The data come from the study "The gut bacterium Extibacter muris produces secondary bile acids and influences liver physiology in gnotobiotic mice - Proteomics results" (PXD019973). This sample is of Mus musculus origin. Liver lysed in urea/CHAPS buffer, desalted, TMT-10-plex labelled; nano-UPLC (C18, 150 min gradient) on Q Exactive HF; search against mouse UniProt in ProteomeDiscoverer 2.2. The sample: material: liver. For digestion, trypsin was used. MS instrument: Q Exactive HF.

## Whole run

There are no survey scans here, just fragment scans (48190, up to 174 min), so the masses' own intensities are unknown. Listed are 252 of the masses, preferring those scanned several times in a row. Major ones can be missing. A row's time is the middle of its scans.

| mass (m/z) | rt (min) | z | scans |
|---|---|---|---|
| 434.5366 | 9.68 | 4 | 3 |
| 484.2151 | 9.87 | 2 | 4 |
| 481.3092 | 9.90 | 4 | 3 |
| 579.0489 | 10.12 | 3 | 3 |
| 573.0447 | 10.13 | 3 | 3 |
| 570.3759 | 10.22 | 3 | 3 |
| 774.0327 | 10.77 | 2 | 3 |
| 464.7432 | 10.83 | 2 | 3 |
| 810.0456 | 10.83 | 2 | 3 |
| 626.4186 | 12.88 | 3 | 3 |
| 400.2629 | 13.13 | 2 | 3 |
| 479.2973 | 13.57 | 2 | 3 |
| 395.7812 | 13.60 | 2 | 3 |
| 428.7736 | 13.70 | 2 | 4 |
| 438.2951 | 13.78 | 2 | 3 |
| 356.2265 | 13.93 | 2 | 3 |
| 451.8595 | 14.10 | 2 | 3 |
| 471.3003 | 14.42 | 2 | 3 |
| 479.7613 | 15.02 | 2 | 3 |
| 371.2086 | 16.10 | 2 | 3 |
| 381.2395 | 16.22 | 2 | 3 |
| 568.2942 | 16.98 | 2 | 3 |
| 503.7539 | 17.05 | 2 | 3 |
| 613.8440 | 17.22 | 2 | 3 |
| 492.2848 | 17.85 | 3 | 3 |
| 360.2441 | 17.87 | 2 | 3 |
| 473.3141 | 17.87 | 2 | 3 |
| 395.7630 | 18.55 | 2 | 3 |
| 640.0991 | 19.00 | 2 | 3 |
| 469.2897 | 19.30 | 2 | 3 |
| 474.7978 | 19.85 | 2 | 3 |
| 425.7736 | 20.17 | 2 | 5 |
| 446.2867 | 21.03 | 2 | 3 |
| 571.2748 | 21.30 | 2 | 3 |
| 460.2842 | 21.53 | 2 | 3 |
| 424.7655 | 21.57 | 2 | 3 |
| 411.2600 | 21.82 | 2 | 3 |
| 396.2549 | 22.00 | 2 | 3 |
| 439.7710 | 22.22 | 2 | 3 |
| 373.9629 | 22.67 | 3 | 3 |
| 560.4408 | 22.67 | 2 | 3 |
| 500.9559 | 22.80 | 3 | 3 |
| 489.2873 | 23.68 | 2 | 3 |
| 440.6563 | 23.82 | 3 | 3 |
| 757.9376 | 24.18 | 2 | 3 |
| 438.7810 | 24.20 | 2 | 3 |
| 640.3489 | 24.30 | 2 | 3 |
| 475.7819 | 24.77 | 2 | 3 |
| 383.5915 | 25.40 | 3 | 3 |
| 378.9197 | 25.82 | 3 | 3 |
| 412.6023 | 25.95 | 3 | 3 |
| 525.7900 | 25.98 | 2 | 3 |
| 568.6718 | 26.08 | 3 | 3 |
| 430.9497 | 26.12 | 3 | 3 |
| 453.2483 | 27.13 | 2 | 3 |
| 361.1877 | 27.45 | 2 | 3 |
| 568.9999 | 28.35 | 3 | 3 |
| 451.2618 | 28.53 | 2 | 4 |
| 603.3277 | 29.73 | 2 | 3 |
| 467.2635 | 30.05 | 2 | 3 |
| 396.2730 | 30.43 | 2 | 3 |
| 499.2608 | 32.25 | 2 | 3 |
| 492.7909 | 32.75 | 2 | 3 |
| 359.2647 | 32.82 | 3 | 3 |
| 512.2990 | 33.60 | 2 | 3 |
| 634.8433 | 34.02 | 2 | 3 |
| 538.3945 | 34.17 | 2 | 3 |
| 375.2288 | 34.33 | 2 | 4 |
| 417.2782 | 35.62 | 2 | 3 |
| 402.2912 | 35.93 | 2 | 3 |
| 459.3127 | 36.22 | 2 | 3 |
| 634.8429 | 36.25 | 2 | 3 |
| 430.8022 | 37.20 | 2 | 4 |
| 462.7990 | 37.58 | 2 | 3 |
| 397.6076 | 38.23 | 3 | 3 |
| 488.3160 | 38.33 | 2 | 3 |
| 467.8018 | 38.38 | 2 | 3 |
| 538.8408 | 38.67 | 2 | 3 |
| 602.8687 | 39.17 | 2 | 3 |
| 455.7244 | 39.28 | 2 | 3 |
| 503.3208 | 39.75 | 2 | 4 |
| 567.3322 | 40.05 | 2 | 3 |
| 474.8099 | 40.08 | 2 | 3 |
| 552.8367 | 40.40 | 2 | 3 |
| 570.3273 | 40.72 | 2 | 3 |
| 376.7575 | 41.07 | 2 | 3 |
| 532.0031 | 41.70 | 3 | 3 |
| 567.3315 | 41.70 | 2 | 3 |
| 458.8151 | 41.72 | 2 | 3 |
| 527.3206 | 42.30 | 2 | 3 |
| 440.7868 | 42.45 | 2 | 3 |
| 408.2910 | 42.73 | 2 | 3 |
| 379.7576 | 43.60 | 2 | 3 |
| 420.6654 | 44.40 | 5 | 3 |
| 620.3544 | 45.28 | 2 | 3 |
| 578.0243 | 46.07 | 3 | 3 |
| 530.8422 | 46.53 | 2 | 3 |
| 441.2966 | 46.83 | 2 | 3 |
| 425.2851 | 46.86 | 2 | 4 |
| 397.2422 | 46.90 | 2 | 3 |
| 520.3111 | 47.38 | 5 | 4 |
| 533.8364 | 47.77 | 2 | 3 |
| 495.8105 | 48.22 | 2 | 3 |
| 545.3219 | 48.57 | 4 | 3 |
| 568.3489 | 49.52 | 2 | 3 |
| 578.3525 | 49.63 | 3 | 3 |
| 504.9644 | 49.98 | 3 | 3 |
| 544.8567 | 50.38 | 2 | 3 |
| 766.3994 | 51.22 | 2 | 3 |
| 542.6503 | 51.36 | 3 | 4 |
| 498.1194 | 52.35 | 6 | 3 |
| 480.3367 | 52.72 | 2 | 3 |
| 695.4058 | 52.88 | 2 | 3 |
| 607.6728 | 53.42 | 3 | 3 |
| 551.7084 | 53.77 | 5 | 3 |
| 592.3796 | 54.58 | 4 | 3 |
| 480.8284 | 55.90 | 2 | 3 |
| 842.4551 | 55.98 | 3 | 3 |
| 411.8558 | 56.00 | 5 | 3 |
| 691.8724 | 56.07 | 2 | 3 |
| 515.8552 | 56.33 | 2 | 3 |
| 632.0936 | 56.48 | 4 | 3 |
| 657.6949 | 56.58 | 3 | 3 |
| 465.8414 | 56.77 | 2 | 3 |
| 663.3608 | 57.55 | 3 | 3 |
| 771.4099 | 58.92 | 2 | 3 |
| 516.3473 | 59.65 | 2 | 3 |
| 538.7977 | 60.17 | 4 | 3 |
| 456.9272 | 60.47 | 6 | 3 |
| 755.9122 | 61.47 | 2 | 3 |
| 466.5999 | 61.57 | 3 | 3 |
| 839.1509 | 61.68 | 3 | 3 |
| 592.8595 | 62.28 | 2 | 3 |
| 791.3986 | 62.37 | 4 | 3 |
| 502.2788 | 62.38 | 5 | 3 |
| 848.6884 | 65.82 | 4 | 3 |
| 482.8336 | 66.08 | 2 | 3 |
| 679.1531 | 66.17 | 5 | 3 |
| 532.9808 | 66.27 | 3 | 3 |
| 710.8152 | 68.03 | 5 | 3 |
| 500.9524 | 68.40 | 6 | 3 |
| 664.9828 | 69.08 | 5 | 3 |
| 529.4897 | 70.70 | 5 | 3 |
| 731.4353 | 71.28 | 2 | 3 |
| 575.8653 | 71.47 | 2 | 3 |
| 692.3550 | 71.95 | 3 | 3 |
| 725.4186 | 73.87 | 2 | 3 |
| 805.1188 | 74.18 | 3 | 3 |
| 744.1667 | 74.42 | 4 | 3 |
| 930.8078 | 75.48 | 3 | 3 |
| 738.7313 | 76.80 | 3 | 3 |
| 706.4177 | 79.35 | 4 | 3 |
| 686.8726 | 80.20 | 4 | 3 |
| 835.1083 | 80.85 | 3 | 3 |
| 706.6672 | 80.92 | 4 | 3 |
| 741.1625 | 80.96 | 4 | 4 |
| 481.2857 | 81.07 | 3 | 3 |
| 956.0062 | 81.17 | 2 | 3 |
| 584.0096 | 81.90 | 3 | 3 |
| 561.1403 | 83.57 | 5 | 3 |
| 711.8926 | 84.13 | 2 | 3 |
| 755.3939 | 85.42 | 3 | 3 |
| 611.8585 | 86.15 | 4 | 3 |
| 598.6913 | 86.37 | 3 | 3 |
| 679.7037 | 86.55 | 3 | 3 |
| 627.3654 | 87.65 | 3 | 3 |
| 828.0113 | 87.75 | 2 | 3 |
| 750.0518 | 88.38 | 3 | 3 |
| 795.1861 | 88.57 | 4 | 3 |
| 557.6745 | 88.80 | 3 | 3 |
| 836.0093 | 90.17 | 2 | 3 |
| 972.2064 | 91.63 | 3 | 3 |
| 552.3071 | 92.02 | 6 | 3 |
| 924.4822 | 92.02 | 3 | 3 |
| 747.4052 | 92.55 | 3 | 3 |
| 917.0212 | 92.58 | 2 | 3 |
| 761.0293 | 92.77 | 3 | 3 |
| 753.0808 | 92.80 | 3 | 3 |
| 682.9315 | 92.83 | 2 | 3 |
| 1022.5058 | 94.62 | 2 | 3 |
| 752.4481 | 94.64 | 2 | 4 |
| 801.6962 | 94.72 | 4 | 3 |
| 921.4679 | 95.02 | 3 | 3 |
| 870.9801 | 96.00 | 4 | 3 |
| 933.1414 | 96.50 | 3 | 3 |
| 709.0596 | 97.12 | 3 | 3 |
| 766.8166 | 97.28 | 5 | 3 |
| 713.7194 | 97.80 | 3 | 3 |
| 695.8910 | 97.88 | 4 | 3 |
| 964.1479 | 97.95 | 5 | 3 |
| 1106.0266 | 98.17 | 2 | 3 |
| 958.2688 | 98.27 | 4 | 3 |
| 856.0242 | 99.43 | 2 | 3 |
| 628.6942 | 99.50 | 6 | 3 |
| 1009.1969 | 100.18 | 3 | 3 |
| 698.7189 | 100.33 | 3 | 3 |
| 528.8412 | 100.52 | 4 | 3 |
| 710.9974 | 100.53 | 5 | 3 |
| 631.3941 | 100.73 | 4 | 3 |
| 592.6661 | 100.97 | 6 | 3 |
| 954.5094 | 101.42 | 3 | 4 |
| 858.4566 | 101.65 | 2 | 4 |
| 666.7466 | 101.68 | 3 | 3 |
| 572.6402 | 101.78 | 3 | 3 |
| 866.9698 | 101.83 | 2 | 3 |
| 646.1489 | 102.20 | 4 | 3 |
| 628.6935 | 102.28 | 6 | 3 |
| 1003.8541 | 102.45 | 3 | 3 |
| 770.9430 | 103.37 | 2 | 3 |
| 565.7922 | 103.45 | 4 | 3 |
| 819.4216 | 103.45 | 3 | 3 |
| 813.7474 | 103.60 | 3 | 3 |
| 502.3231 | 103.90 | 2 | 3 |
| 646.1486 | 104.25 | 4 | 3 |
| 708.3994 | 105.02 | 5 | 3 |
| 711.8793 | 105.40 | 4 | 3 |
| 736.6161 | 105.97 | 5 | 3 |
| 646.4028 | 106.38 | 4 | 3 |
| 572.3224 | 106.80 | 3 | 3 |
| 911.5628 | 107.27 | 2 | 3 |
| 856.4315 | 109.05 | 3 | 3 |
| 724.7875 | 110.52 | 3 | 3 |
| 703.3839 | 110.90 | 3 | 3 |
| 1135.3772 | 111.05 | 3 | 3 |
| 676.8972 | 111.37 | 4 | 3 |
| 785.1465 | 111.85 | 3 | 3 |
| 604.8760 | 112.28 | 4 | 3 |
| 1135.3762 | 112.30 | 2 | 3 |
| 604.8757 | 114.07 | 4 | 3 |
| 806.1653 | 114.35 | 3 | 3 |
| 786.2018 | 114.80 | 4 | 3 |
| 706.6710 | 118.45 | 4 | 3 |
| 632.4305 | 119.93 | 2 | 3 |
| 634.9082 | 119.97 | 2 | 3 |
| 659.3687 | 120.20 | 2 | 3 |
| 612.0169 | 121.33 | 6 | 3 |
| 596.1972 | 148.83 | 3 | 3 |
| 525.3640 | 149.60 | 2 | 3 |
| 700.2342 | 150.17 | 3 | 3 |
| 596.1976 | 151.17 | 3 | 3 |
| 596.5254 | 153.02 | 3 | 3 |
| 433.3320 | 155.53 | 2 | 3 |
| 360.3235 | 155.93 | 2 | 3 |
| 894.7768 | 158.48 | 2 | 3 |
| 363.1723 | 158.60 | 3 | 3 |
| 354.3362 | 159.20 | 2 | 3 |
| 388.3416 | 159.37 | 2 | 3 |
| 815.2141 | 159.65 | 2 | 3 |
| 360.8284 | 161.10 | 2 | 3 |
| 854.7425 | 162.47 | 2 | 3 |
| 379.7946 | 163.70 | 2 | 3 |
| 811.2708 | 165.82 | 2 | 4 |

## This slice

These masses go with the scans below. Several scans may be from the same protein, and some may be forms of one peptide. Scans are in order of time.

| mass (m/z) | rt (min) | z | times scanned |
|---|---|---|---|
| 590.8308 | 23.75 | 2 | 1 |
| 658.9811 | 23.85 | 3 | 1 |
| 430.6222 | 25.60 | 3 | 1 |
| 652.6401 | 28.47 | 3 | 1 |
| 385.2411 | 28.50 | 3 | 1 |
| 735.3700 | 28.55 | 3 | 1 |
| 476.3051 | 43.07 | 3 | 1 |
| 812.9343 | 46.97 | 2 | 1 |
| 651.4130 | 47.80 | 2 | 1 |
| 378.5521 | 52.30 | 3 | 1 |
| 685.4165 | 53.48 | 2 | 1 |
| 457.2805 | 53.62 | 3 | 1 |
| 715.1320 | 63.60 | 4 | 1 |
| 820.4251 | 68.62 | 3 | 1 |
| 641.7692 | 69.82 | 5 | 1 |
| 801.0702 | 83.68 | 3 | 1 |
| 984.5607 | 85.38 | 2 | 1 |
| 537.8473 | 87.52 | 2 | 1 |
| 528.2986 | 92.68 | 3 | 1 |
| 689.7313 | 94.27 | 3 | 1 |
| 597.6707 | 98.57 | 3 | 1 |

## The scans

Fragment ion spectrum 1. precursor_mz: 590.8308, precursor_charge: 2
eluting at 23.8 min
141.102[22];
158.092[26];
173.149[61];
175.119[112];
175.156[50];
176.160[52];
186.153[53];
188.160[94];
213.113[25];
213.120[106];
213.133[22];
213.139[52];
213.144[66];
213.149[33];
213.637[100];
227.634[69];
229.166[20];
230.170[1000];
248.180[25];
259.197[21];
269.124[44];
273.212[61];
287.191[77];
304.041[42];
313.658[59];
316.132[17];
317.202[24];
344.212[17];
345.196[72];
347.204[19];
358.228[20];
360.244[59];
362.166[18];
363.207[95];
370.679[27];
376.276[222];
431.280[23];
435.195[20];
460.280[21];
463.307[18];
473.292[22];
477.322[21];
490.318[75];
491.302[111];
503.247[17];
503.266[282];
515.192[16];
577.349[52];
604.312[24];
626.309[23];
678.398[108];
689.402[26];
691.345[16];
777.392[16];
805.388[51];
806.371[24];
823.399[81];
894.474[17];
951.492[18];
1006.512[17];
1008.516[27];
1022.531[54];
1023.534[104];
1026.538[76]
Ions assigned:
| m/z | ion |
|---|---|
| 230.170 | intact tag |
| 503.266 | b3 |
| 376.276 | y1 |
| 678.398 | y4 |
| 287.191 | b1 |
| 490.318 | y2 |
| 360.244 | a2 |
| 577.349 | y3 |
| 805.388 | b6 |
| 604.312 | b4 |
| 473.292 | y2-NH3 |
| 259.197 | a1 |
| 894.474 | y6 |
| 777.392 | a6 |
| 691.345 | b5 |
Leading candidate: [+229.1629]-GTDTSNK[+229.1629]
Est. probability: 0.99
Lower-ranked matches: -

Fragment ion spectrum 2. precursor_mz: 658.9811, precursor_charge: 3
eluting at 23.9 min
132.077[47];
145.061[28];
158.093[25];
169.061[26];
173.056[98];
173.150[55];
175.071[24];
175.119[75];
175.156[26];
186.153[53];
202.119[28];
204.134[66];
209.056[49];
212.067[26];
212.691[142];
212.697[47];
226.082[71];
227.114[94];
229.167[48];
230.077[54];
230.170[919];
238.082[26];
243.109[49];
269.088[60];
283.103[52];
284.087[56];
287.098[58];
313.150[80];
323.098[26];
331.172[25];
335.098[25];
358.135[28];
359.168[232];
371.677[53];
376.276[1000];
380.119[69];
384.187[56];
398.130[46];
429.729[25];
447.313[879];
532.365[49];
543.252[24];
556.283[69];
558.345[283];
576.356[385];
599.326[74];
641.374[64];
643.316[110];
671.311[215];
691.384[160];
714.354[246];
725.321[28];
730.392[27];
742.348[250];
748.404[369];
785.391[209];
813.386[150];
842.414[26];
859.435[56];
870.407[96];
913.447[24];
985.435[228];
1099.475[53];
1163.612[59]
Ions assigned:
| m/z | ion |
|---|---|
| 376.276 | y1 |
| 230.170 | intact tag |
| 447.313 | y2 |
| 576.356 | y3 |
| 748.404 | y5 |
| 558.345 | y3-H2O |
| 742.348 | b7 |
| 714.354 | a7 |
| 359.168 | b3 |
| 985.435 | b10 |
| 671.311 | b6 |
| 785.391 | a8 |
| 691.384 | y4 |
| 813.386 | b8 |
| 643.316 | a6 |
| 173.056 | int(GD) |
| 870.407 | b9 |
| 313.150 | int(PSQ) |
| 287.098 | int(GDN) |
| 384.187 | int(PSQA) |
| 859.435 | y6-NH3 |
| 230.077 | int(DN) |
| 371.677 | b7 2+ |
| 1099.475 | b11 |
| 243.109 | int(NQ) |
| 145.061 | int(GD-CO) |
| 358.135 | int(DNQ) |
| 725.321 | b7-NH3 |
| 730.392 | y5-H2O |
| 842.414 | a9 |
| 331.172 | a3 |
| 429.729 | y6-H2O 2+ |
| 543.252 | b5 |
| 175.071 | a2 |
Leading candidate: DSRPSQAAGDNQGDEAK[+229.1629]
Est. probability: 0.99
Lower-ranked matches: -

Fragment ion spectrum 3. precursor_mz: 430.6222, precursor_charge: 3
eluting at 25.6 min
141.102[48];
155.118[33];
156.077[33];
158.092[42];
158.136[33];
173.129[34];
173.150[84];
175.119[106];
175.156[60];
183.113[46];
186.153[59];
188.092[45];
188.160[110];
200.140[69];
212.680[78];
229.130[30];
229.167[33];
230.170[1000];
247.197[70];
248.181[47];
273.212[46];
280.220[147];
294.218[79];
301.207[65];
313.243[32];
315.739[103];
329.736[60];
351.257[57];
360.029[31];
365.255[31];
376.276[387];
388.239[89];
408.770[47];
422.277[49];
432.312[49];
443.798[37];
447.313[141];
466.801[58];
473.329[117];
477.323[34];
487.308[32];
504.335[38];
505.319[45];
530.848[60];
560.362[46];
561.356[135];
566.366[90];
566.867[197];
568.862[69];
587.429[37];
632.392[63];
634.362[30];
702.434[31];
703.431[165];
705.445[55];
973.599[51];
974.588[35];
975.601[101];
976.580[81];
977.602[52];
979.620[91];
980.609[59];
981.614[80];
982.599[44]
Ions assigned:
| m/z | ion |
|---|---|
| 230.170 | intact tag |
| 376.276 | y1 |
| 703.431 | y6 |
| 447.313 | y2 |
| 561.356 | y4 |
| 294.218 | b1 2+ |
| 632.392 | y5 |
| 329.736 | b2 2+ |
| 422.277 | b5 2+ |
| 504.335 | y3 |
| 587.429 | b1 |
| 487.308 | y3-NH3 |
| 365.255 | b3 2+ |
Leading candidate: [+229.1629]-K[+229.1629]AAGGAK[+229.1629]
Est. probability: 0.99
Lower-ranked matches: -

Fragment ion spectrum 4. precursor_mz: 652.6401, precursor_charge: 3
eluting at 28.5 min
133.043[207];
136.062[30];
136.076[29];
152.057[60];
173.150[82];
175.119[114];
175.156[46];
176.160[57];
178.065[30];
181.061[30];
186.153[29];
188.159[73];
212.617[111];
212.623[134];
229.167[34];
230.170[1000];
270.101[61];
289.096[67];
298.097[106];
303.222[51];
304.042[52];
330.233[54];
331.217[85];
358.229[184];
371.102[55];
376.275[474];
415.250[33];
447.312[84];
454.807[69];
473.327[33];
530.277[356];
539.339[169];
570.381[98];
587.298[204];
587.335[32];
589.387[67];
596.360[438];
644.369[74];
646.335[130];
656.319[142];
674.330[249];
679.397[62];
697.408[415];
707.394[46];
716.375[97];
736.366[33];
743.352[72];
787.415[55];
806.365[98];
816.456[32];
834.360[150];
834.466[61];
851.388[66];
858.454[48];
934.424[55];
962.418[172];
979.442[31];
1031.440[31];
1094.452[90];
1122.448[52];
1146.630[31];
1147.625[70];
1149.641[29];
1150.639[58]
Ions assigned:
| m/z | ion |
|---|---|
| 230.170 | intact tag |
| 376.275 | y1 |
| 596.360 | y3 |
| 697.408 | y4 |
| 530.277 | b3 |
| 674.330 | b5 |
| 133.043 | immonium C(cam) |
| 587.298 | b4 |
| 358.229 | b1 |
| 962.418 | b7 |
| 539.339 | y2 |
| 834.360 | b6 |
| 656.319 | b5-H2O |
| 646.335 | a5 |
| 298.097 | int(C[+57.0215]H) |
| 806.365 | a6 |
| 1094.452 | a8 |
| 289.096 | int(C[+57.0215]Q) |
| 679.397 | y4-H2O |
| 834.466 | y5 |
| 270.101 | int(C[+57.0215]H-CO) |
| 934.424 | a7 |
| 330.233 | a1 |
| 1122.448 | b8 |
| 415.250 | b2 |
| 816.456 | y5-H2O |
| 136.076 | immonium Y |
Leading candidate: [+229.1629]-QGDGSC[+57.0215]QC[+57.0215]HTGYK[+229.1629]
Est. probability: 0.99
Lower-ranked matches: -

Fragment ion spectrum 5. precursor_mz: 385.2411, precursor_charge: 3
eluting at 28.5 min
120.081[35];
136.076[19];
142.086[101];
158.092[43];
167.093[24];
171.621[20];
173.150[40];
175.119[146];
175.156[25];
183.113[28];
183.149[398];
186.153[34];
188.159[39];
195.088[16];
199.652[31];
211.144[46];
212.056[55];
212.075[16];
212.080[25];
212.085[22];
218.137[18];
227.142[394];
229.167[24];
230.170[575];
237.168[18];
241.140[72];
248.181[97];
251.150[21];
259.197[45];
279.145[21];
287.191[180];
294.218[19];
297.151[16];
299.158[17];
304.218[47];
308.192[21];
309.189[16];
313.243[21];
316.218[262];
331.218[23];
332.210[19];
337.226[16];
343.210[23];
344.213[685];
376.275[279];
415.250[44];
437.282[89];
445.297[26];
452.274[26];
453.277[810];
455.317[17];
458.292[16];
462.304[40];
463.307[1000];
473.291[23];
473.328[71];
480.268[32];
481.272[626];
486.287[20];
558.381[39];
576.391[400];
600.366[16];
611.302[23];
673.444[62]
Ions assigned:
| m/z | ion |
|---|---|
| 463.307 | y2 |
| 453.277 | a3 |
| 344.213 | b2 |
| 481.272 | b3 |
| 230.170 | intact tag |
| 576.391 | y3 |
| 183.149 | int(PL-CO) |
| 376.275 | y1 |
| 316.218 | a2 |
| 287.191 | b1 |
| 241.140 | b3 2+ |
| 673.444 | y4 |
| 211.144 | int(PL) |
| 259.197 | a1 |
| 558.381 | y3-H2O |
| 445.297 | y2-H2O |
| 167.093 | int(GH-CO) |
| 195.088 | int(GH) |
| 337.226 | y4 2+ |
Leading candidate: [+229.1629]-GGHPLSK[+229.1629]
Est. probability: 0.99
Lower-ranked matches: -

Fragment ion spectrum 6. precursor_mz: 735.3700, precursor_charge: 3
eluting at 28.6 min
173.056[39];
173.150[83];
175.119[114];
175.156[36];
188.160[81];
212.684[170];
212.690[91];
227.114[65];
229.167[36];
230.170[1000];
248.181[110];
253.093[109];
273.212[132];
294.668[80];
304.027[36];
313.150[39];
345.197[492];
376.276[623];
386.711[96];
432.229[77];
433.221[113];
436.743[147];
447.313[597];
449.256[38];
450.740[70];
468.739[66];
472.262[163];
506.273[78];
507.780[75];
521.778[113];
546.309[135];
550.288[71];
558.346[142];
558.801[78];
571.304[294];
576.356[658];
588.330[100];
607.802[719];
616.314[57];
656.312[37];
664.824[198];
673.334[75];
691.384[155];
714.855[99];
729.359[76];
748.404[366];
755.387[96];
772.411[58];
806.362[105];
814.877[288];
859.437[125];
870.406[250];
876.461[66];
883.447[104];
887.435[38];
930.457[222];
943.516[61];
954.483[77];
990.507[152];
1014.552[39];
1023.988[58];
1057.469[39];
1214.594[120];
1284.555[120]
Against scan 2, this peptide measures about 229.17 Da heavier. Shared peaks include that scan's y1, y2, y3, y4 and y5. Moved by the same mass: that scan's b3 to 588.330, b5 to 772.411, b10 to 1214.594.
Ions assigned:
| m/z | ion |
|---|---|
| 230.170 | intact tag |
| 607.802 | b10 2+ |
| 576.356 | y3 |
| 376.276 | y1 |
| 447.313 | y2 |
| 345.197 | b1 |
| 748.404 | y5 |
| 571.304 | b3-NH3 |
| 814.877 | b14 2+ |
| 930.457 | y16 2+ |
| 664.824 | b11 2+ |
| 691.384 | y4 |
| 990.507 | y7 |
| 558.346 | y3-H2O |
| 859.437 | y6-NH3 |
| 1214.594 | b10 |
| 521.778 | b8 2+ |
| 806.362 | b14-NH3 2+ |
| 883.447 | b6-NH3 |
| 588.330 | b3 |
| 755.387 | b5-NH3 |
| 386.711 | b5 2+ |
| 294.668 | b3 2+ |
| 432.229 | b2 |
| 954.483 | b7-NH3 |
| 729.359 | precursor-H2O 3+ |
| 550.288 | b9 2+ |
| 450.740 | b6 2+ |
| 876.461 | y6 |
| 772.411 | b5 |
| 173.056 | int(GD) |
| 313.150 | int(PSQ) |
| 656.312 | b11-NH3 2+ |
Leading candidate: [+229.1629]-DSRPSQAAGDNQGDEAK[+229.1629]
Est. probability: 0.99
Lower-ranked matches: -

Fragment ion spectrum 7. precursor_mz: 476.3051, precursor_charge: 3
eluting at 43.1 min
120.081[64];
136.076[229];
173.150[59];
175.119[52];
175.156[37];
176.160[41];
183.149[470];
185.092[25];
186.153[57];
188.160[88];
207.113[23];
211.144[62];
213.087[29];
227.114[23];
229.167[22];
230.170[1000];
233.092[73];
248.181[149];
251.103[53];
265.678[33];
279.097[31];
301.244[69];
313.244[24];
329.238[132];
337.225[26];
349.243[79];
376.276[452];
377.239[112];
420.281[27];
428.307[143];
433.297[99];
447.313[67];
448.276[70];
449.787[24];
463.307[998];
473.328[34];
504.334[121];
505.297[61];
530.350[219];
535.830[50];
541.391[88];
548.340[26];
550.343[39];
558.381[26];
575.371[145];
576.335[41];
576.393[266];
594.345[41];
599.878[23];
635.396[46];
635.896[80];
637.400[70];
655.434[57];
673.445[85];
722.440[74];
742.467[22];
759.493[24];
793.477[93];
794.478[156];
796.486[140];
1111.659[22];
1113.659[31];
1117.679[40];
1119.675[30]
Ions assigned: none made
Leading candidate: unknown

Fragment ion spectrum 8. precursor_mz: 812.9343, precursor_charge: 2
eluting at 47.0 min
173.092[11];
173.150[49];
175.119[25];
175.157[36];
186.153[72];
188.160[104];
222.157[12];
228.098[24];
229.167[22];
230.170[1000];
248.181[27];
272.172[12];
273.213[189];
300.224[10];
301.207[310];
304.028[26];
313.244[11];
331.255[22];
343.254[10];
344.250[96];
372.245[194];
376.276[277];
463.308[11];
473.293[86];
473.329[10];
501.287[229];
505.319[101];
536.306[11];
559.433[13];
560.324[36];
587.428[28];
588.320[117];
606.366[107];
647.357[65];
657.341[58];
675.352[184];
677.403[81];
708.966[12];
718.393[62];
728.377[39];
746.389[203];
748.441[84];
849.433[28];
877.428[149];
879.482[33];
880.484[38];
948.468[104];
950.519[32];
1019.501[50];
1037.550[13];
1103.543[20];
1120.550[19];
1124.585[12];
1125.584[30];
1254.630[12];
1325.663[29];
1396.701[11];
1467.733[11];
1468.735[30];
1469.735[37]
Ions assigned:
| m/z | ion |
|---|---|
| 230.170 | intact tag |
| 301.207 | b1 |
| 376.276 | y1 |
| 501.287 | b3 |
| 746.389 | b6 |
| 372.245 | b2 |
| 273.213 | a1 |
| 675.352 | b5 |
| 877.428 | b7 |
| 588.320 | b4 |
| 606.366 | y3 |
| 948.468 | b8 |
| 505.319 | y2 |
| 344.250 | a2 |
| 473.293 | a3 |
| 748.441 | y5 |
| 677.403 | y4 |
| 647.357 | a5 |
| 718.393 | a6 |
| 657.341 | b5-H2O |
| 1019.501 | b9 |
| 728.377 | b6-H2O |
| 560.324 | a4 |
| 879.482 | y6 |
| 950.519 | y7 |
| 849.433 | a7 |
| 1120.550 | b10 |
| 1037.550 | y8 |
| 1124.585 | y9 |
| 173.092 | int(AT) |
Leading candidate: [+229.1629]-AAESSAMAATEK[+229.1629]
Est. probability: 0.99
Lower-ranked matches: -

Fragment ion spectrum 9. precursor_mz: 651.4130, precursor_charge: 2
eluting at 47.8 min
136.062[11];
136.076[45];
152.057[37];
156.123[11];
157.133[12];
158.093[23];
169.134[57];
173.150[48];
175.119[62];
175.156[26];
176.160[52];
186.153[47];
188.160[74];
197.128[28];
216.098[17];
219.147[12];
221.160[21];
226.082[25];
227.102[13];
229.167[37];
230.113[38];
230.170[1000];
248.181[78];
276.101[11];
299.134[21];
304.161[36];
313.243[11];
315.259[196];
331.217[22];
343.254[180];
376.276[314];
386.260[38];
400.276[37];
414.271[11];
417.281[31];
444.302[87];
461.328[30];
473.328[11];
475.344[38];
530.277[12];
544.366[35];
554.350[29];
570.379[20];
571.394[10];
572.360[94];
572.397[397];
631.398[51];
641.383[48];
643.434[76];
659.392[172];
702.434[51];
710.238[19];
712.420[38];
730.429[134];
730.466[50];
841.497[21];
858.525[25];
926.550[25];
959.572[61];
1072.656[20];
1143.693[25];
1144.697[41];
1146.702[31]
Ions assigned:
| m/z | ion |
|---|---|
| 230.170 | intact tag |
| 572.397 | y3 |
| 376.276 | y1 |
| 315.259 | a1 |
| 343.254 | b1 |
| 659.392 | b4 |
| 730.429 | b5 |
| 572.360 | b3 |
| 444.302 | b2 |
| 643.434 | y4 |
| 959.572 | y7 |
| 169.134 | int(PV-CO) |
| 702.434 | a5 |
| 631.398 | a4 |
| 730.466 | y5 |
| 641.383 | b4-H2O |
| 475.344 | y2 |
| 712.420 | b5-H2O |
| 230.113 | int(TQ) |
| 544.366 | a3 |
| 554.350 | b3-H2O |
| 197.128 | int(PV) |
| 926.550 | b7 |
| 858.525 | y6 |
| 841.497 | y6-NH3 |
| 216.098 | int(QS) |
Leading candidate: [+229.1629]-ITQSAPVK[+229.1629]
Est. probability: 0.99
Lower-ranked matches: -

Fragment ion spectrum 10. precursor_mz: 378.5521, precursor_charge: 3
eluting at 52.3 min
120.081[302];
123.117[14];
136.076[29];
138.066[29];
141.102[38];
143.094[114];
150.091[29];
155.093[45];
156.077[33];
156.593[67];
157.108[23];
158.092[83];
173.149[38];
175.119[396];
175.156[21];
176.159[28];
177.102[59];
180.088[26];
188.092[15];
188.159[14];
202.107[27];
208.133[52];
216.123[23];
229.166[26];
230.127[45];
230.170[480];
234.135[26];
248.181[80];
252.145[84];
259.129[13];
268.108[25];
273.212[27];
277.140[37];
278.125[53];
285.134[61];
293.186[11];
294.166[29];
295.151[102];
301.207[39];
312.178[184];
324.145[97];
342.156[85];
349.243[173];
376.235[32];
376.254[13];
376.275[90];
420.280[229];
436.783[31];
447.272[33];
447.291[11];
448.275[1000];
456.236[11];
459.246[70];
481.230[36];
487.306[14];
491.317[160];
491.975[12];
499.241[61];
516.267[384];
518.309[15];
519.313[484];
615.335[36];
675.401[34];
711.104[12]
Ions assigned:
| m/z | ion |
|---|---|
| 448.275 | b2 |
| 519.313 | b3 |
| 230.170 | intact tag |
| 175.119 | y1 |
| 516.267 | y4 |
| 120.081 | immonium F |
| 420.280 | a2 |
| 312.178 | y2 |
| 349.243 | a1 |
| 491.317 | a3 |
| 295.151 | y2-NH3 |
| 342.156 | int(GFH) |
| 158.092 | y1-NH3 |
| 459.246 | y3 |
| 156.593 | y2 2+ |
| 285.134 | int(FH) |
| 499.241 | y4-NH3 |
| 230.127 | y3 2+ |
| 615.335 | y5 |
| 675.401 | b5 |
| 294.166 | y2-H2O |
| 157.108 | y1-H2O |
Leading candidate: [+229.1629]-FAAVGFHR
Est. probability: 0.99
Lower-ranked matches: -

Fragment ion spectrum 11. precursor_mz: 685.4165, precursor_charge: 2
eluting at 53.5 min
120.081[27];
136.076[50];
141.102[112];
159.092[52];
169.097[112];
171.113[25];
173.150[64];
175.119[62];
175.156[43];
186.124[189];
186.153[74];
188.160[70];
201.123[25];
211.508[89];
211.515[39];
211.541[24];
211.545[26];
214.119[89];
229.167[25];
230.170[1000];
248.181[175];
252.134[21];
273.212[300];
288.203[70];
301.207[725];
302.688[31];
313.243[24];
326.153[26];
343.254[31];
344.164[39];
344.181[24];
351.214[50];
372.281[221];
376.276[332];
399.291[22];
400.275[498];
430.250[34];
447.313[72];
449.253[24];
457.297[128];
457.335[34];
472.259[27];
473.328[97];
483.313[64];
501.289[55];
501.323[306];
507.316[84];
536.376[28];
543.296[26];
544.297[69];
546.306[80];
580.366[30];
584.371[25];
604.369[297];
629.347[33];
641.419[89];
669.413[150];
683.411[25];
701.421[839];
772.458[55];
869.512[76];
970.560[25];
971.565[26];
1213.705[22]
Ions assigned:
| m/z | ion |
|---|---|
| 230.170 | intact tag |
| 701.421 | y4 |
| 301.207 | b1 |
| 400.275 | b2 |
| 376.276 | y1 |
| 501.323 | b3 |
| 273.212 | a1 |
| 604.369 | y3 |
| 372.281 | a2 |
| 669.413 | b5 |
| 141.102 | int(PA-CO) |
| 169.097 | int(PA) |
| 473.328 | a3 |
| 641.419 | a5 |
| 507.316 | y2 |
| 869.512 | y6 |
| 483.313 | b3-H2O |
| 772.458 | y5 |
| 351.214 | y4 2+ |
| 580.366 | b4-H2O |
| 971.565 | y7 13C |
| 326.153 | int(PPM) |
| 683.411 | y4-H2O |
| 970.560 | y7 |
| 201.123 | int(VT) |
Leading candidate: [+229.1629]-AVTPAPPMK[+229.1629]
Est. probability: 0.99
Lower-ranked matches: -

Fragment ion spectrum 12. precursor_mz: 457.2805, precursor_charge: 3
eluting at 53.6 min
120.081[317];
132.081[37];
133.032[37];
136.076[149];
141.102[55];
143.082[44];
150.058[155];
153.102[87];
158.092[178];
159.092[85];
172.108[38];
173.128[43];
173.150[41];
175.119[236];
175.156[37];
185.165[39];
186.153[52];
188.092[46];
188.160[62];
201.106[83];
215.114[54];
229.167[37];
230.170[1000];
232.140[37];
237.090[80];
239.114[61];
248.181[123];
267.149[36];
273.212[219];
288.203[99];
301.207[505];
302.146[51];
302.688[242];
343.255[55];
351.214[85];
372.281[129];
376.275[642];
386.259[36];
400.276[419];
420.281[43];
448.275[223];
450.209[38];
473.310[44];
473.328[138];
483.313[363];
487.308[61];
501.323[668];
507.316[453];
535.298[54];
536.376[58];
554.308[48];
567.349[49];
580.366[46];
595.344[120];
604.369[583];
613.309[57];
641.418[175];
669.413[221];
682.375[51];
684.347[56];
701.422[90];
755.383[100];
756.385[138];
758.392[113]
Same neutral mass as scan 11, in a different charge state and at about the same time. Recurring here: scan 11's b2, b3, b5, y1, y2, y3, y4 and y4 2+.
Ions assigned:
| m/z | ion |
|---|---|
| 230.170 | intact tag |
| 501.323 | b3 |
| 376.275 | y1 |
| 604.369 | y3 |
| 301.207 | b1 |
| 507.316 | y2 |
| 400.276 | b2 |
| 483.313 | b3-H2O |
| 302.688 | y3 2+ |
| 669.413 | b5 |
| 273.212 | a1 |
| 641.418 | a5 |
| 473.328 | a3 |
| 372.281 | a2 |
| 701.422 | y4 |
| 351.214 | y4 2+ |
| 580.366 | b4-H2O |
Leading candidate: [+229.1629]-AVTPAPPMK[+229.1629]
Est. probability: 0.99
Lower-ranked matches: -

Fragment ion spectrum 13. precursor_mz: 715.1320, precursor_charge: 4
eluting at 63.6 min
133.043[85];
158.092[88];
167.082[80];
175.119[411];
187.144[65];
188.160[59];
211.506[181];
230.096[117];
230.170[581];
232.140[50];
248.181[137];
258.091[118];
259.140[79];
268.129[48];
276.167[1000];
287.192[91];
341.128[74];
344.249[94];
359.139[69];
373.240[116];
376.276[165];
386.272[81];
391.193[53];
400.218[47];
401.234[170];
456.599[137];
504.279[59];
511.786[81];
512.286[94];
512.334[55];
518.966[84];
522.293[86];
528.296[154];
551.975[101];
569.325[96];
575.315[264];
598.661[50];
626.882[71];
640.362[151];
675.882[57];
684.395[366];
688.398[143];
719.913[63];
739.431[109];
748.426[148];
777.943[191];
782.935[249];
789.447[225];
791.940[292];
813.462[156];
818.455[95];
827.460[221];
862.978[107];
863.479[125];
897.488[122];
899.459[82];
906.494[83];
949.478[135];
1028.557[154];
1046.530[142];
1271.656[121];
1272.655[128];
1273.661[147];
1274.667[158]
Ions assigned:
| m/z | ion |
|---|---|
| 276.167 | y2 |
| 230.170 | intact tag |
| 175.119 | y1 |
| 684.395 | b7 2+ |
| 791.940 | b10 2+ |
| 575.315 | y5 |
| 782.935 | b10-H2O 2+ |
| 789.447 | y7 |
| 827.460 | b11 2+ |
| 528.296 | b10 3+ |
| 748.426 | b9 2+ |
| 688.398 | y6 |
| 1046.530 | y9 |
| 456.599 | b7 3+ |
| 949.478 | y8 |
| 863.479 | b12 2+ 13C |
| 897.488 | b13-H2O 2+ |
| 258.091 | int(PC[+57.0215]) |
| 230.096 | int(PC[+57.0215]-CO) |
| 862.978 | b12 2+ |
| 551.975 | b11 3+ |
| 818.455 | b11-H2O 2+ |
| 158.092 | y1-NH3 |
| 133.043 | immonium C(cam) |
| 906.494 | b13 2+ |
| 386.272 | b1 |
| 259.140 | y2-NH3 |
| 341.128 | int(PC[+57.0215]T-H2O) |
| 626.882 | b6 2+ |
| 359.139 | int(PC[+57.0215]T) |
| 719.913 | b8 2+ |
| 504.279 | y4 |
| 675.882 | b7-NH3 2+ |
| 391.193 | y3 |
Leading candidate: [+229.1629]-RPK[+229.1629]PWEDAGSAASPC[+57.0215]TIALDTR
Est. probability: 0.99
Lower-ranked matches: -
Looks chimeric with: [+229.1629]-GNPAAVC[+57.0215]LLER/2 at m/z 714.90, with b2 401.234, b4 569.325, b5 640.362, b6 739.431, b7 899.459, y9 1028.557

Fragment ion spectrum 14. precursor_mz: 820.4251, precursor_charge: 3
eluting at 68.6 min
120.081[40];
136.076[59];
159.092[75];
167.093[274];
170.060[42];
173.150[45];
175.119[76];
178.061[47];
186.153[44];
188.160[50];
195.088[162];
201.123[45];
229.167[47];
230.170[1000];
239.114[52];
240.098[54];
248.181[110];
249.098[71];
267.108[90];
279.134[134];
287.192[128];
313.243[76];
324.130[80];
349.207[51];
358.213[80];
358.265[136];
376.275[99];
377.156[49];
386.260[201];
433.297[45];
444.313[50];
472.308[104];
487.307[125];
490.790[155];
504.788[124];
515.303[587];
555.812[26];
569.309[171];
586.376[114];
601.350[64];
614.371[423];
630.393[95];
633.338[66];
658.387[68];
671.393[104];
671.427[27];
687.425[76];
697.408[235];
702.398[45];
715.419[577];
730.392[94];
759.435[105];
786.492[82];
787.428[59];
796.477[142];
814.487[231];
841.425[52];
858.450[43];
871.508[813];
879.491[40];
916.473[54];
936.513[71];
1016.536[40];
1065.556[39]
Ions assigned:
| m/z | ion |
|---|---|
| 230.170 | intact tag |
| 871.508 | b7 |
| 515.303 | b3 |
| 715.419 | b5 |
| 614.371 | b4 |
| 167.093 | int(GH-CO) |
| 697.408 | b5-H2O |
| 814.487 | b6 |
| 386.260 | b2 |
| 569.309 | b9 2+ |
| 195.088 | int(GH) |
| 796.477 | b6-H2O |
| 358.265 | a2 |
| 279.134 | y2 |
| 287.192 | b1 |
| 487.307 | a3 |
| 504.788 | b8 2+ |
| 586.376 | a4 |
| 472.308 | int(GGK[+229.1629]) |
| 267.108 | int(HE) |
| 786.492 | a6 |
| 324.130 | int(GHE) |
| 687.425 | a5 |
| 159.092 | immonium W |
| 249.098 | int(HE-H2O) |
| 936.513 | y6 |
| 658.387 | int(GGK[+229.1629]W) |
| 633.338 | b10 2+ |
| 601.350 | int(EGGK[+229.1629]) |
| 136.076 | immonium Y |
| 239.114 | int(HE-CO) |
| 201.123 | int(VT) |
| 879.491 | y5 |
| 1065.556 | y7 |
Leading candidate: [+229.1629]-GVEVTVGHEQEEGGK[+229.1629]WPY
Est. probability: 0.99
Lower-ranked matches: -

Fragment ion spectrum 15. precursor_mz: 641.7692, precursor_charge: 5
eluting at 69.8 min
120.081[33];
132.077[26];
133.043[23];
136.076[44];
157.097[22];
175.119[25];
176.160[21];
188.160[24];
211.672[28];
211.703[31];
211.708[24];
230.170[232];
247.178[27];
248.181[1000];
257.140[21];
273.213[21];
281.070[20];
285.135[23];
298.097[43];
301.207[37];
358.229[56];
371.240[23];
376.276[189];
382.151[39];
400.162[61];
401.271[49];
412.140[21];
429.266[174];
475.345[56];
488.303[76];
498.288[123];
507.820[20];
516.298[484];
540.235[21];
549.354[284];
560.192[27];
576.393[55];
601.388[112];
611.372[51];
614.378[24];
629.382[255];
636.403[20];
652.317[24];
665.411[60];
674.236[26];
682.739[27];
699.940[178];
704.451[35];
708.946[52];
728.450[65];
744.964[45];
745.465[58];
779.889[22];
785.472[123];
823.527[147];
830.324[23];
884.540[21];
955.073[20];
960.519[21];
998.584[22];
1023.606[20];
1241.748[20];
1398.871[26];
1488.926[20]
Ions assigned: none made
Leading candidate: unknown

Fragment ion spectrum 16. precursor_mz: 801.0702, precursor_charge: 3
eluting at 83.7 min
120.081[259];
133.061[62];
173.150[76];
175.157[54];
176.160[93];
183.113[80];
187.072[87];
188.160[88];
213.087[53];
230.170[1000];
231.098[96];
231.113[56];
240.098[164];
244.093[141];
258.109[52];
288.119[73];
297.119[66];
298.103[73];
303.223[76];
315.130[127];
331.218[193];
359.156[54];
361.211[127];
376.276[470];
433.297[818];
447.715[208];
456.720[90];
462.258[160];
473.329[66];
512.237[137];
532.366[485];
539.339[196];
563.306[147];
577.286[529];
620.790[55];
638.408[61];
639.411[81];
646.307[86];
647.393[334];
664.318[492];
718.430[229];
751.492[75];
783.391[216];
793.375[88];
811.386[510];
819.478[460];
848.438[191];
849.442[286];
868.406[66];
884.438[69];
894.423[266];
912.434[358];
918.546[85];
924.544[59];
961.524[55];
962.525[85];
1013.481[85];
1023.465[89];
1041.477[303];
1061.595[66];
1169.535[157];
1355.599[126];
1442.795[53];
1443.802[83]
Ions assigned:
| m/z | ion |
|---|---|
| 230.170 | intact tag |
| 433.297 | y2 |
| 577.286 | b3 |
| 811.386 | b5 |
| 664.318 | b4 |
| 532.366 | y3 |
| 376.276 | y1 |
| 819.478 | y6 |
| 912.434 | b6 |
| 647.393 | y4 |
| 1041.477 | b7 |
| 894.423 | b6-H2O |
| 120.081 | immonium F |
| 718.430 | y5 |
| 783.391 | a5 |
| 240.098 | int(EQ-H2O) |
| 462.258 | b2 |
| 1169.535 | b8 |
| 244.093 | int(DQ) |
| 361.211 | b1 |
| 315.130 | int(QAD) |
| 1355.599 | b10 |
| 231.098 | int(TE) |
| 1023.465 | b7-H2O |
| 793.375 | b5-H2O |
| 187.072 | int(AD) |
| 646.307 | b4-H2O |
| 1013.481 | a7 |
| 918.546 | y7 |
| 288.119 | int(TAD) |
| 884.438 | a6 |
| 359.156 | int(TEQ) |
| 213.087 | int(TE-H2O) |
| 258.109 | int(EQ) |
Leading candidate: [+229.1629]-MTDSFTEQADQVTADVGK[+229.1629]
Est. probability: 0.99
Lower-ranked matches: -

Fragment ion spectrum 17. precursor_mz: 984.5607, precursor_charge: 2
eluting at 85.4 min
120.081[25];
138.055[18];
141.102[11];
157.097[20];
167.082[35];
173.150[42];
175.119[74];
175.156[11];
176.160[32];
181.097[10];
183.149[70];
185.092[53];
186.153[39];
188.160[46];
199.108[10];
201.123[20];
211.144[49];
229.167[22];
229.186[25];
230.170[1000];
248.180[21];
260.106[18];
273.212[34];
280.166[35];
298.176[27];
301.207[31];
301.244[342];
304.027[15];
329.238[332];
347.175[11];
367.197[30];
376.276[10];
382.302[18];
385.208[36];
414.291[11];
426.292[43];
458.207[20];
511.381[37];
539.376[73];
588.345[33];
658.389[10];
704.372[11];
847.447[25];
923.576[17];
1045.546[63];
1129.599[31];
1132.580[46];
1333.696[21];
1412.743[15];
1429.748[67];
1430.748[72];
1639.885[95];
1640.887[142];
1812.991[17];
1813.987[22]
Ions assigned:
| m/z | ion |
|---|---|
| 230.170 | intact tag |
| 301.244 | a1 |
| 329.238 | b1 |
| 1640.887 | y16 13C |
| 1639.885 | y16 |
| 175.119 | y1 |
| 539.376 | b3 |
| 1430.748 | y14 13C |
| 1429.748 | y14 |
| 1045.546 | y10 |
| 1132.580 | y11 |
| 426.292 | b2 |
| 511.381 | a3 |
| 385.208 | int(PSLS) |
| 280.166 | int(LPS-H2O) |
| 588.345 | y6 |
| 298.176 | int(LPS) |
| 847.447 | y8 |
| 458.207 | int(PTMQ) |
| 923.576 | b7 |
Leading candidate: [+229.1629]-VPLPSLSPTMQAGTIAR
Est. probability: 0.99
Lower-ranked matches: -

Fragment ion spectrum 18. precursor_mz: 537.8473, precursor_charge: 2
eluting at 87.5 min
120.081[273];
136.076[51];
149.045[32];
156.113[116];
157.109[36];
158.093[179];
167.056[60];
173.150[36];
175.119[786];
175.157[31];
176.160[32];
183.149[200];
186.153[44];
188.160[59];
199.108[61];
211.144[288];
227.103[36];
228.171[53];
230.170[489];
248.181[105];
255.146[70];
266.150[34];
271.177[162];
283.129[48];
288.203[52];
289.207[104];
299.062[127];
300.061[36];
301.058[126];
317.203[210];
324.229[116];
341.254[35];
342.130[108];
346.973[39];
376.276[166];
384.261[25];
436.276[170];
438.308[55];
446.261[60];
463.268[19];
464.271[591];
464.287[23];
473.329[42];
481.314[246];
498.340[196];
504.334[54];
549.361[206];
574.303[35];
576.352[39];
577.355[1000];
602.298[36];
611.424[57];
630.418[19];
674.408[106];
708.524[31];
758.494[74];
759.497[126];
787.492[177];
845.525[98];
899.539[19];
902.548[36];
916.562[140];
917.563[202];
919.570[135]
Ions assigned:
| m/z | ion |
|---|---|
| 577.355 | b3 |
| 175.119 | y1 |
| 464.271 | b2 |
| 230.170 | intact tag |
| 211.144 | int(LP) |
| 120.081 | immonium F |
| 481.314 | y4-NH3 |
| 317.203 | b1 |
| 549.361 | a3 |
| 183.149 | int(LP-CO) |
| 498.340 | y4 |
| 158.093 | y1-NH3 |
| 787.492 | b5 |
| 436.276 | a2 |
| 271.177 | y2-NH3 |
| 759.497 | a5 |
| 324.229 | int(LPL) |
| 674.408 | b4 |
| 289.207 | a1 |
| 758.494 | y6 |
| 446.261 | b2-H2O |
| 611.424 | y5 |
| 288.203 | y2 |
| 157.109 | y1-H2O |
| 384.261 | y3-NH3 |
Leading candidate: [+229.1629]-SFLPLLR
Est. probability: 0.99
Lower-ranked matches: -

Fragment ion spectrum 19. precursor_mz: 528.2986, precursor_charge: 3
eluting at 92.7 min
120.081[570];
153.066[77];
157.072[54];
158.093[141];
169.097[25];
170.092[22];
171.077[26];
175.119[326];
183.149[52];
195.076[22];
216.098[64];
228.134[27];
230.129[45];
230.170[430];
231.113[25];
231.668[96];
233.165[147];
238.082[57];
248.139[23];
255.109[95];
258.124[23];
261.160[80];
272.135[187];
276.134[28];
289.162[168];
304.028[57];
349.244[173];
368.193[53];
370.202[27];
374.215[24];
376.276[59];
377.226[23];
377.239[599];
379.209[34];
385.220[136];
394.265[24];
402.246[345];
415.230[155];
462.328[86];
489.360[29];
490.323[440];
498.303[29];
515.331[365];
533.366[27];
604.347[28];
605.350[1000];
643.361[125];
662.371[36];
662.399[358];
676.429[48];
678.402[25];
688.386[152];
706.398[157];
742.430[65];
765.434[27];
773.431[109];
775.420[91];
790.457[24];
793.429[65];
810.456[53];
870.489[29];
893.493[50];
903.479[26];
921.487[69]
Ions assigned:
| m/z | ion |
|---|---|
| 605.350 | b3 |
| 377.239 | b1 |
| 120.081 | immonium F |
| 490.323 | b2 |
| 230.170 | intact tag |
| 515.331 | y4 |
| 662.399 | y5 |
| 402.246 | y3 |
| 175.119 | y1 |
| 272.135 | y2-NH3 |
| 349.244 | a1 |
| 289.162 | y2 |
| 706.398 | b4 |
| 688.386 | b4-H2O |
| 233.165 | int(FI-CO) |
| 158.093 | y1-NH3 |
| 385.220 | y3-NH3 |
| 773.431 | y6-NH3 |
| 775.420 | b5-H2O |
| 462.328 | a2 |
| 261.160 | int(FI) |
| 921.487 | b6 |
| 793.429 | b5 |
| 216.098 | int(SQ) |
| 893.493 | a6 |
| 498.303 | y4-NH3 |
| 276.134 | int(QF) |
| 765.434 | a5 |
| 228.134 | int(LN) |
| 903.479 | b6-H2O |
| 678.402 | a4 |
| 790.457 | y6 |
| 248.139 | int(QF-CO) |
Leading candidate: [+229.1629]-FIDTSQFILNR
Est. probability: 0.99
Lower-ranked matches: -

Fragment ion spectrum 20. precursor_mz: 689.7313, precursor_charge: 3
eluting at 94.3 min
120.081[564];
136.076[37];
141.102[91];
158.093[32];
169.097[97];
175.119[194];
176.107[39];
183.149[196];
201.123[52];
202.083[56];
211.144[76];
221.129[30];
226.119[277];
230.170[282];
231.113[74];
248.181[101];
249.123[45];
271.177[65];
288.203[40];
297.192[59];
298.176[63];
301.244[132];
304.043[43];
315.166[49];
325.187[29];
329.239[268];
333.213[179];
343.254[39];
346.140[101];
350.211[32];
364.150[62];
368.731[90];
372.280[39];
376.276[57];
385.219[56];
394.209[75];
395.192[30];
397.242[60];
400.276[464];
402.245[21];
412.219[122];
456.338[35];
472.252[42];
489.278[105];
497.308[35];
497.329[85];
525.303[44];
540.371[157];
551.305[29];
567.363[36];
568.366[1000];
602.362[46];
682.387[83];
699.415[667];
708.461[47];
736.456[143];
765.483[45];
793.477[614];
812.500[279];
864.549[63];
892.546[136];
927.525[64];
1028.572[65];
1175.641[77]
Ions assigned:
| m/z | ion |
|---|---|
| 568.366 | b4 |
| 699.415 | y6 |
| 793.477 | b7 |
| 120.081 | immonium F |
| 400.276 | b2 |
| 230.170 | intact tag |
| 812.500 | y7 |
| 226.119 | int(PAG) |
| 329.239 | b1 |
| 183.149 | int(IP-CO) |
| 175.119 | y1 |
| 540.371 | a4 |
| 736.456 | b6 |
| 892.546 | b8 |
| 301.244 | a1 |
| 412.219 | int(PISN) |
| 489.278 | y4 |
| 346.140 | int(FTD-H2O) |
| 169.097 | int(AP) |
| 141.102 | int(AP-CO) |
| 497.329 | b3 |
| 682.387 | y6-NH3 |
| 1175.641 | y10 |
| 211.144 | int(IP) |
| 394.209 | int(PAPAG) |
| 231.113 | int(FT-H2O) |
| 1028.572 | y9 |
| 271.177 | y2-NH3 |
| 927.525 | y8 |
| 864.549 | a8 |
| 298.176 | int(PIS) |
| 364.150 | int(FTD) |
| 385.219 | y3-NH3 |
| 202.083 | int(SN) |
| 201.123 | int(IS) |
| 315.166 | int(ISN) |
| 708.461 | a6 |
| 602.362 | y5 |
| 765.483 | a7 |
| 249.123 | int(FT) |
| 525.303 | int(PISNI) |
| 472.252 | y4-NH3 |
| 288.203 | y2 |
| 372.280 | a2 |
| 158.093 | y1-NH3 |
| 350.211 | y6 2+ |
| 221.129 | int(FT-CO) |
| 325.187 | int(PAGV) |
| 402.245 | y3 |
Leading candidate: [+229.1629]-VAPAPAGVFTDIPISNIR
Est. probability: 0.99
Lower-ranked matches: -

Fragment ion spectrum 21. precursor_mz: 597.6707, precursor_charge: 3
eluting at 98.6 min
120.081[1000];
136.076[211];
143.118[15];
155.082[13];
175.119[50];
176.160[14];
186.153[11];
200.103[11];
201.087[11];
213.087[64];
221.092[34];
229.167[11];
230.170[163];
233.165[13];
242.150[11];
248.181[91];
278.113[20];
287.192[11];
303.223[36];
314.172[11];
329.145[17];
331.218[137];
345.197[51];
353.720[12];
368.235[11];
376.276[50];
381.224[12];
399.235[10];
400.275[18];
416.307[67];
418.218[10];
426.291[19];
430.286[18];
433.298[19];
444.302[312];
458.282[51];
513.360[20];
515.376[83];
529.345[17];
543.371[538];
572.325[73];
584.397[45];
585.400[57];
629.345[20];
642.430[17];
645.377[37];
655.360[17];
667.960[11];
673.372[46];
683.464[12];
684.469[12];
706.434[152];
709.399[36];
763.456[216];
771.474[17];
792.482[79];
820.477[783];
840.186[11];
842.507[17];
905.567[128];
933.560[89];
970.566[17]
Ions assigned:
| m/z | ion |
|---|---|
| 120.081 | immonium F |
| 230.170 | intact tag |
| 572.325 | b3 |
| 345.197 | b1 |
| 458.282 | b2 |
| 175.119 | y1 |
| 673.372 | b4 |
| 645.377 | a4 |
| 430.286 | a2 |
| 655.360 | b4-H2O |
| 842.507 | y7 |
| 771.474 | y6 |
| 329.145 | int(QAE) |
| 970.566 | y8 |
| 529.345 | y4 |
| 642.430 | y5 |
| 314.172 | int(AEI) |
| 399.235 | y3-NH3 |
Leading candidate: [+229.1629]-DINTFQAEILQLR isolated at M+1
Est. probability: 0.98
Lower-ranked matches: -

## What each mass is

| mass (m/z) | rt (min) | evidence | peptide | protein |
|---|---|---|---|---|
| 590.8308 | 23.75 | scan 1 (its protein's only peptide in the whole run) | [+229.1629]-GTDTSNK[+229.1629] | Spag9 (rests on one peptide) |
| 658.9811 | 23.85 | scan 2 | DSRPSQAAGDNQGDEAK[+229.1629] | Thrap3 |
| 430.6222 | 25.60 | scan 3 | [+229.1629]-K[+229.1629]AAGGAK[+229.1629] | H1-4 |
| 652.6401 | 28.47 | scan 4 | [+229.1629]-QGDGSC[+57.0215]QC[+57.0215]HTGYK[+229.1629] | Creld2 |
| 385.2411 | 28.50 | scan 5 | [+229.1629]-GGHPLSK[+229.1629] | Ccs |
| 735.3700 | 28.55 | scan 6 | [+229.1629]-DSRPSQAAGDNQGDEAK[+229.1629] | Thrap3 |
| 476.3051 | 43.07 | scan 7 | unknown | - |
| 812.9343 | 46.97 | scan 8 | [+229.1629]-AAESSAMAATEK[+229.1629] | Ndufa7 |
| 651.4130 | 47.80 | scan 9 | [+229.1629]-ITQSAPVK[+229.1629] | Yap1 |
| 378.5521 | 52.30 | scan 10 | [+229.1629]-FAAVGFHR | Hsd17b11 (or a close relative) |
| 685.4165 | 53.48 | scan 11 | [+229.1629]-AVTPAPPMK[+229.1629] | Ndufa7 |
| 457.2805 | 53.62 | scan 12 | [+229.1629]-AVTPAPPMK[+229.1629] | Ndufa7 |
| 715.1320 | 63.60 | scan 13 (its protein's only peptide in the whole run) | [+229.1629]-RPK[+229.1629]PWEDAGSAASPC[+57.0215]TIALDTR | Pex39 (rests on one peptide) |
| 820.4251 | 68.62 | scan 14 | [+229.1629]-GVEVTVGHEQEEGGK[+229.1629]WPY | Gatd3 |
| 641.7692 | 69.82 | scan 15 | unknown | - |
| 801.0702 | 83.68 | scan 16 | [+229.1629]-MTDSFTEQADQVTADVGK[+229.1629] | Qdpr |
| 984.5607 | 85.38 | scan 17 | [+229.1629]-VPLPSLSPTMQAGTIAR | Dlat |
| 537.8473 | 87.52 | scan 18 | [+229.1629]-SFLPLLR | Bdh1 (or a close relative) |
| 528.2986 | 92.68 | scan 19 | [+229.1629]-FIDTSQFILNR | Timm8a1 (or a close relative) |
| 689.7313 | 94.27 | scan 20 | [+229.1629]-VAPAPAGVFTDIPISNIR | Dlat |
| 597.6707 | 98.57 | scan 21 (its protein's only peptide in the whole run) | [+229.1629]-DINTFQAEILQLR isolated at M+1 | Gcc2 (rests on one peptide) |

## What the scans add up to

- Scans 8, 11 and 12: 2 peptides of NADH dehydrogenase [ubiquinone] 1 alpha subcomplex subunit 7 (Ndufa7, Q9Z1P6). These scans cover residues 81-92 and 94-102 of its 113 residues.
- Scans 17 and 20: 2 peptides of Dihydrolipoyllysine-residue acetyltransferase component of pyruvate dehydrogenase complex, mitochondrial (Dlat, Q8BMF4). These scans cover residues 93-109 and 407-424 of its 642 residues.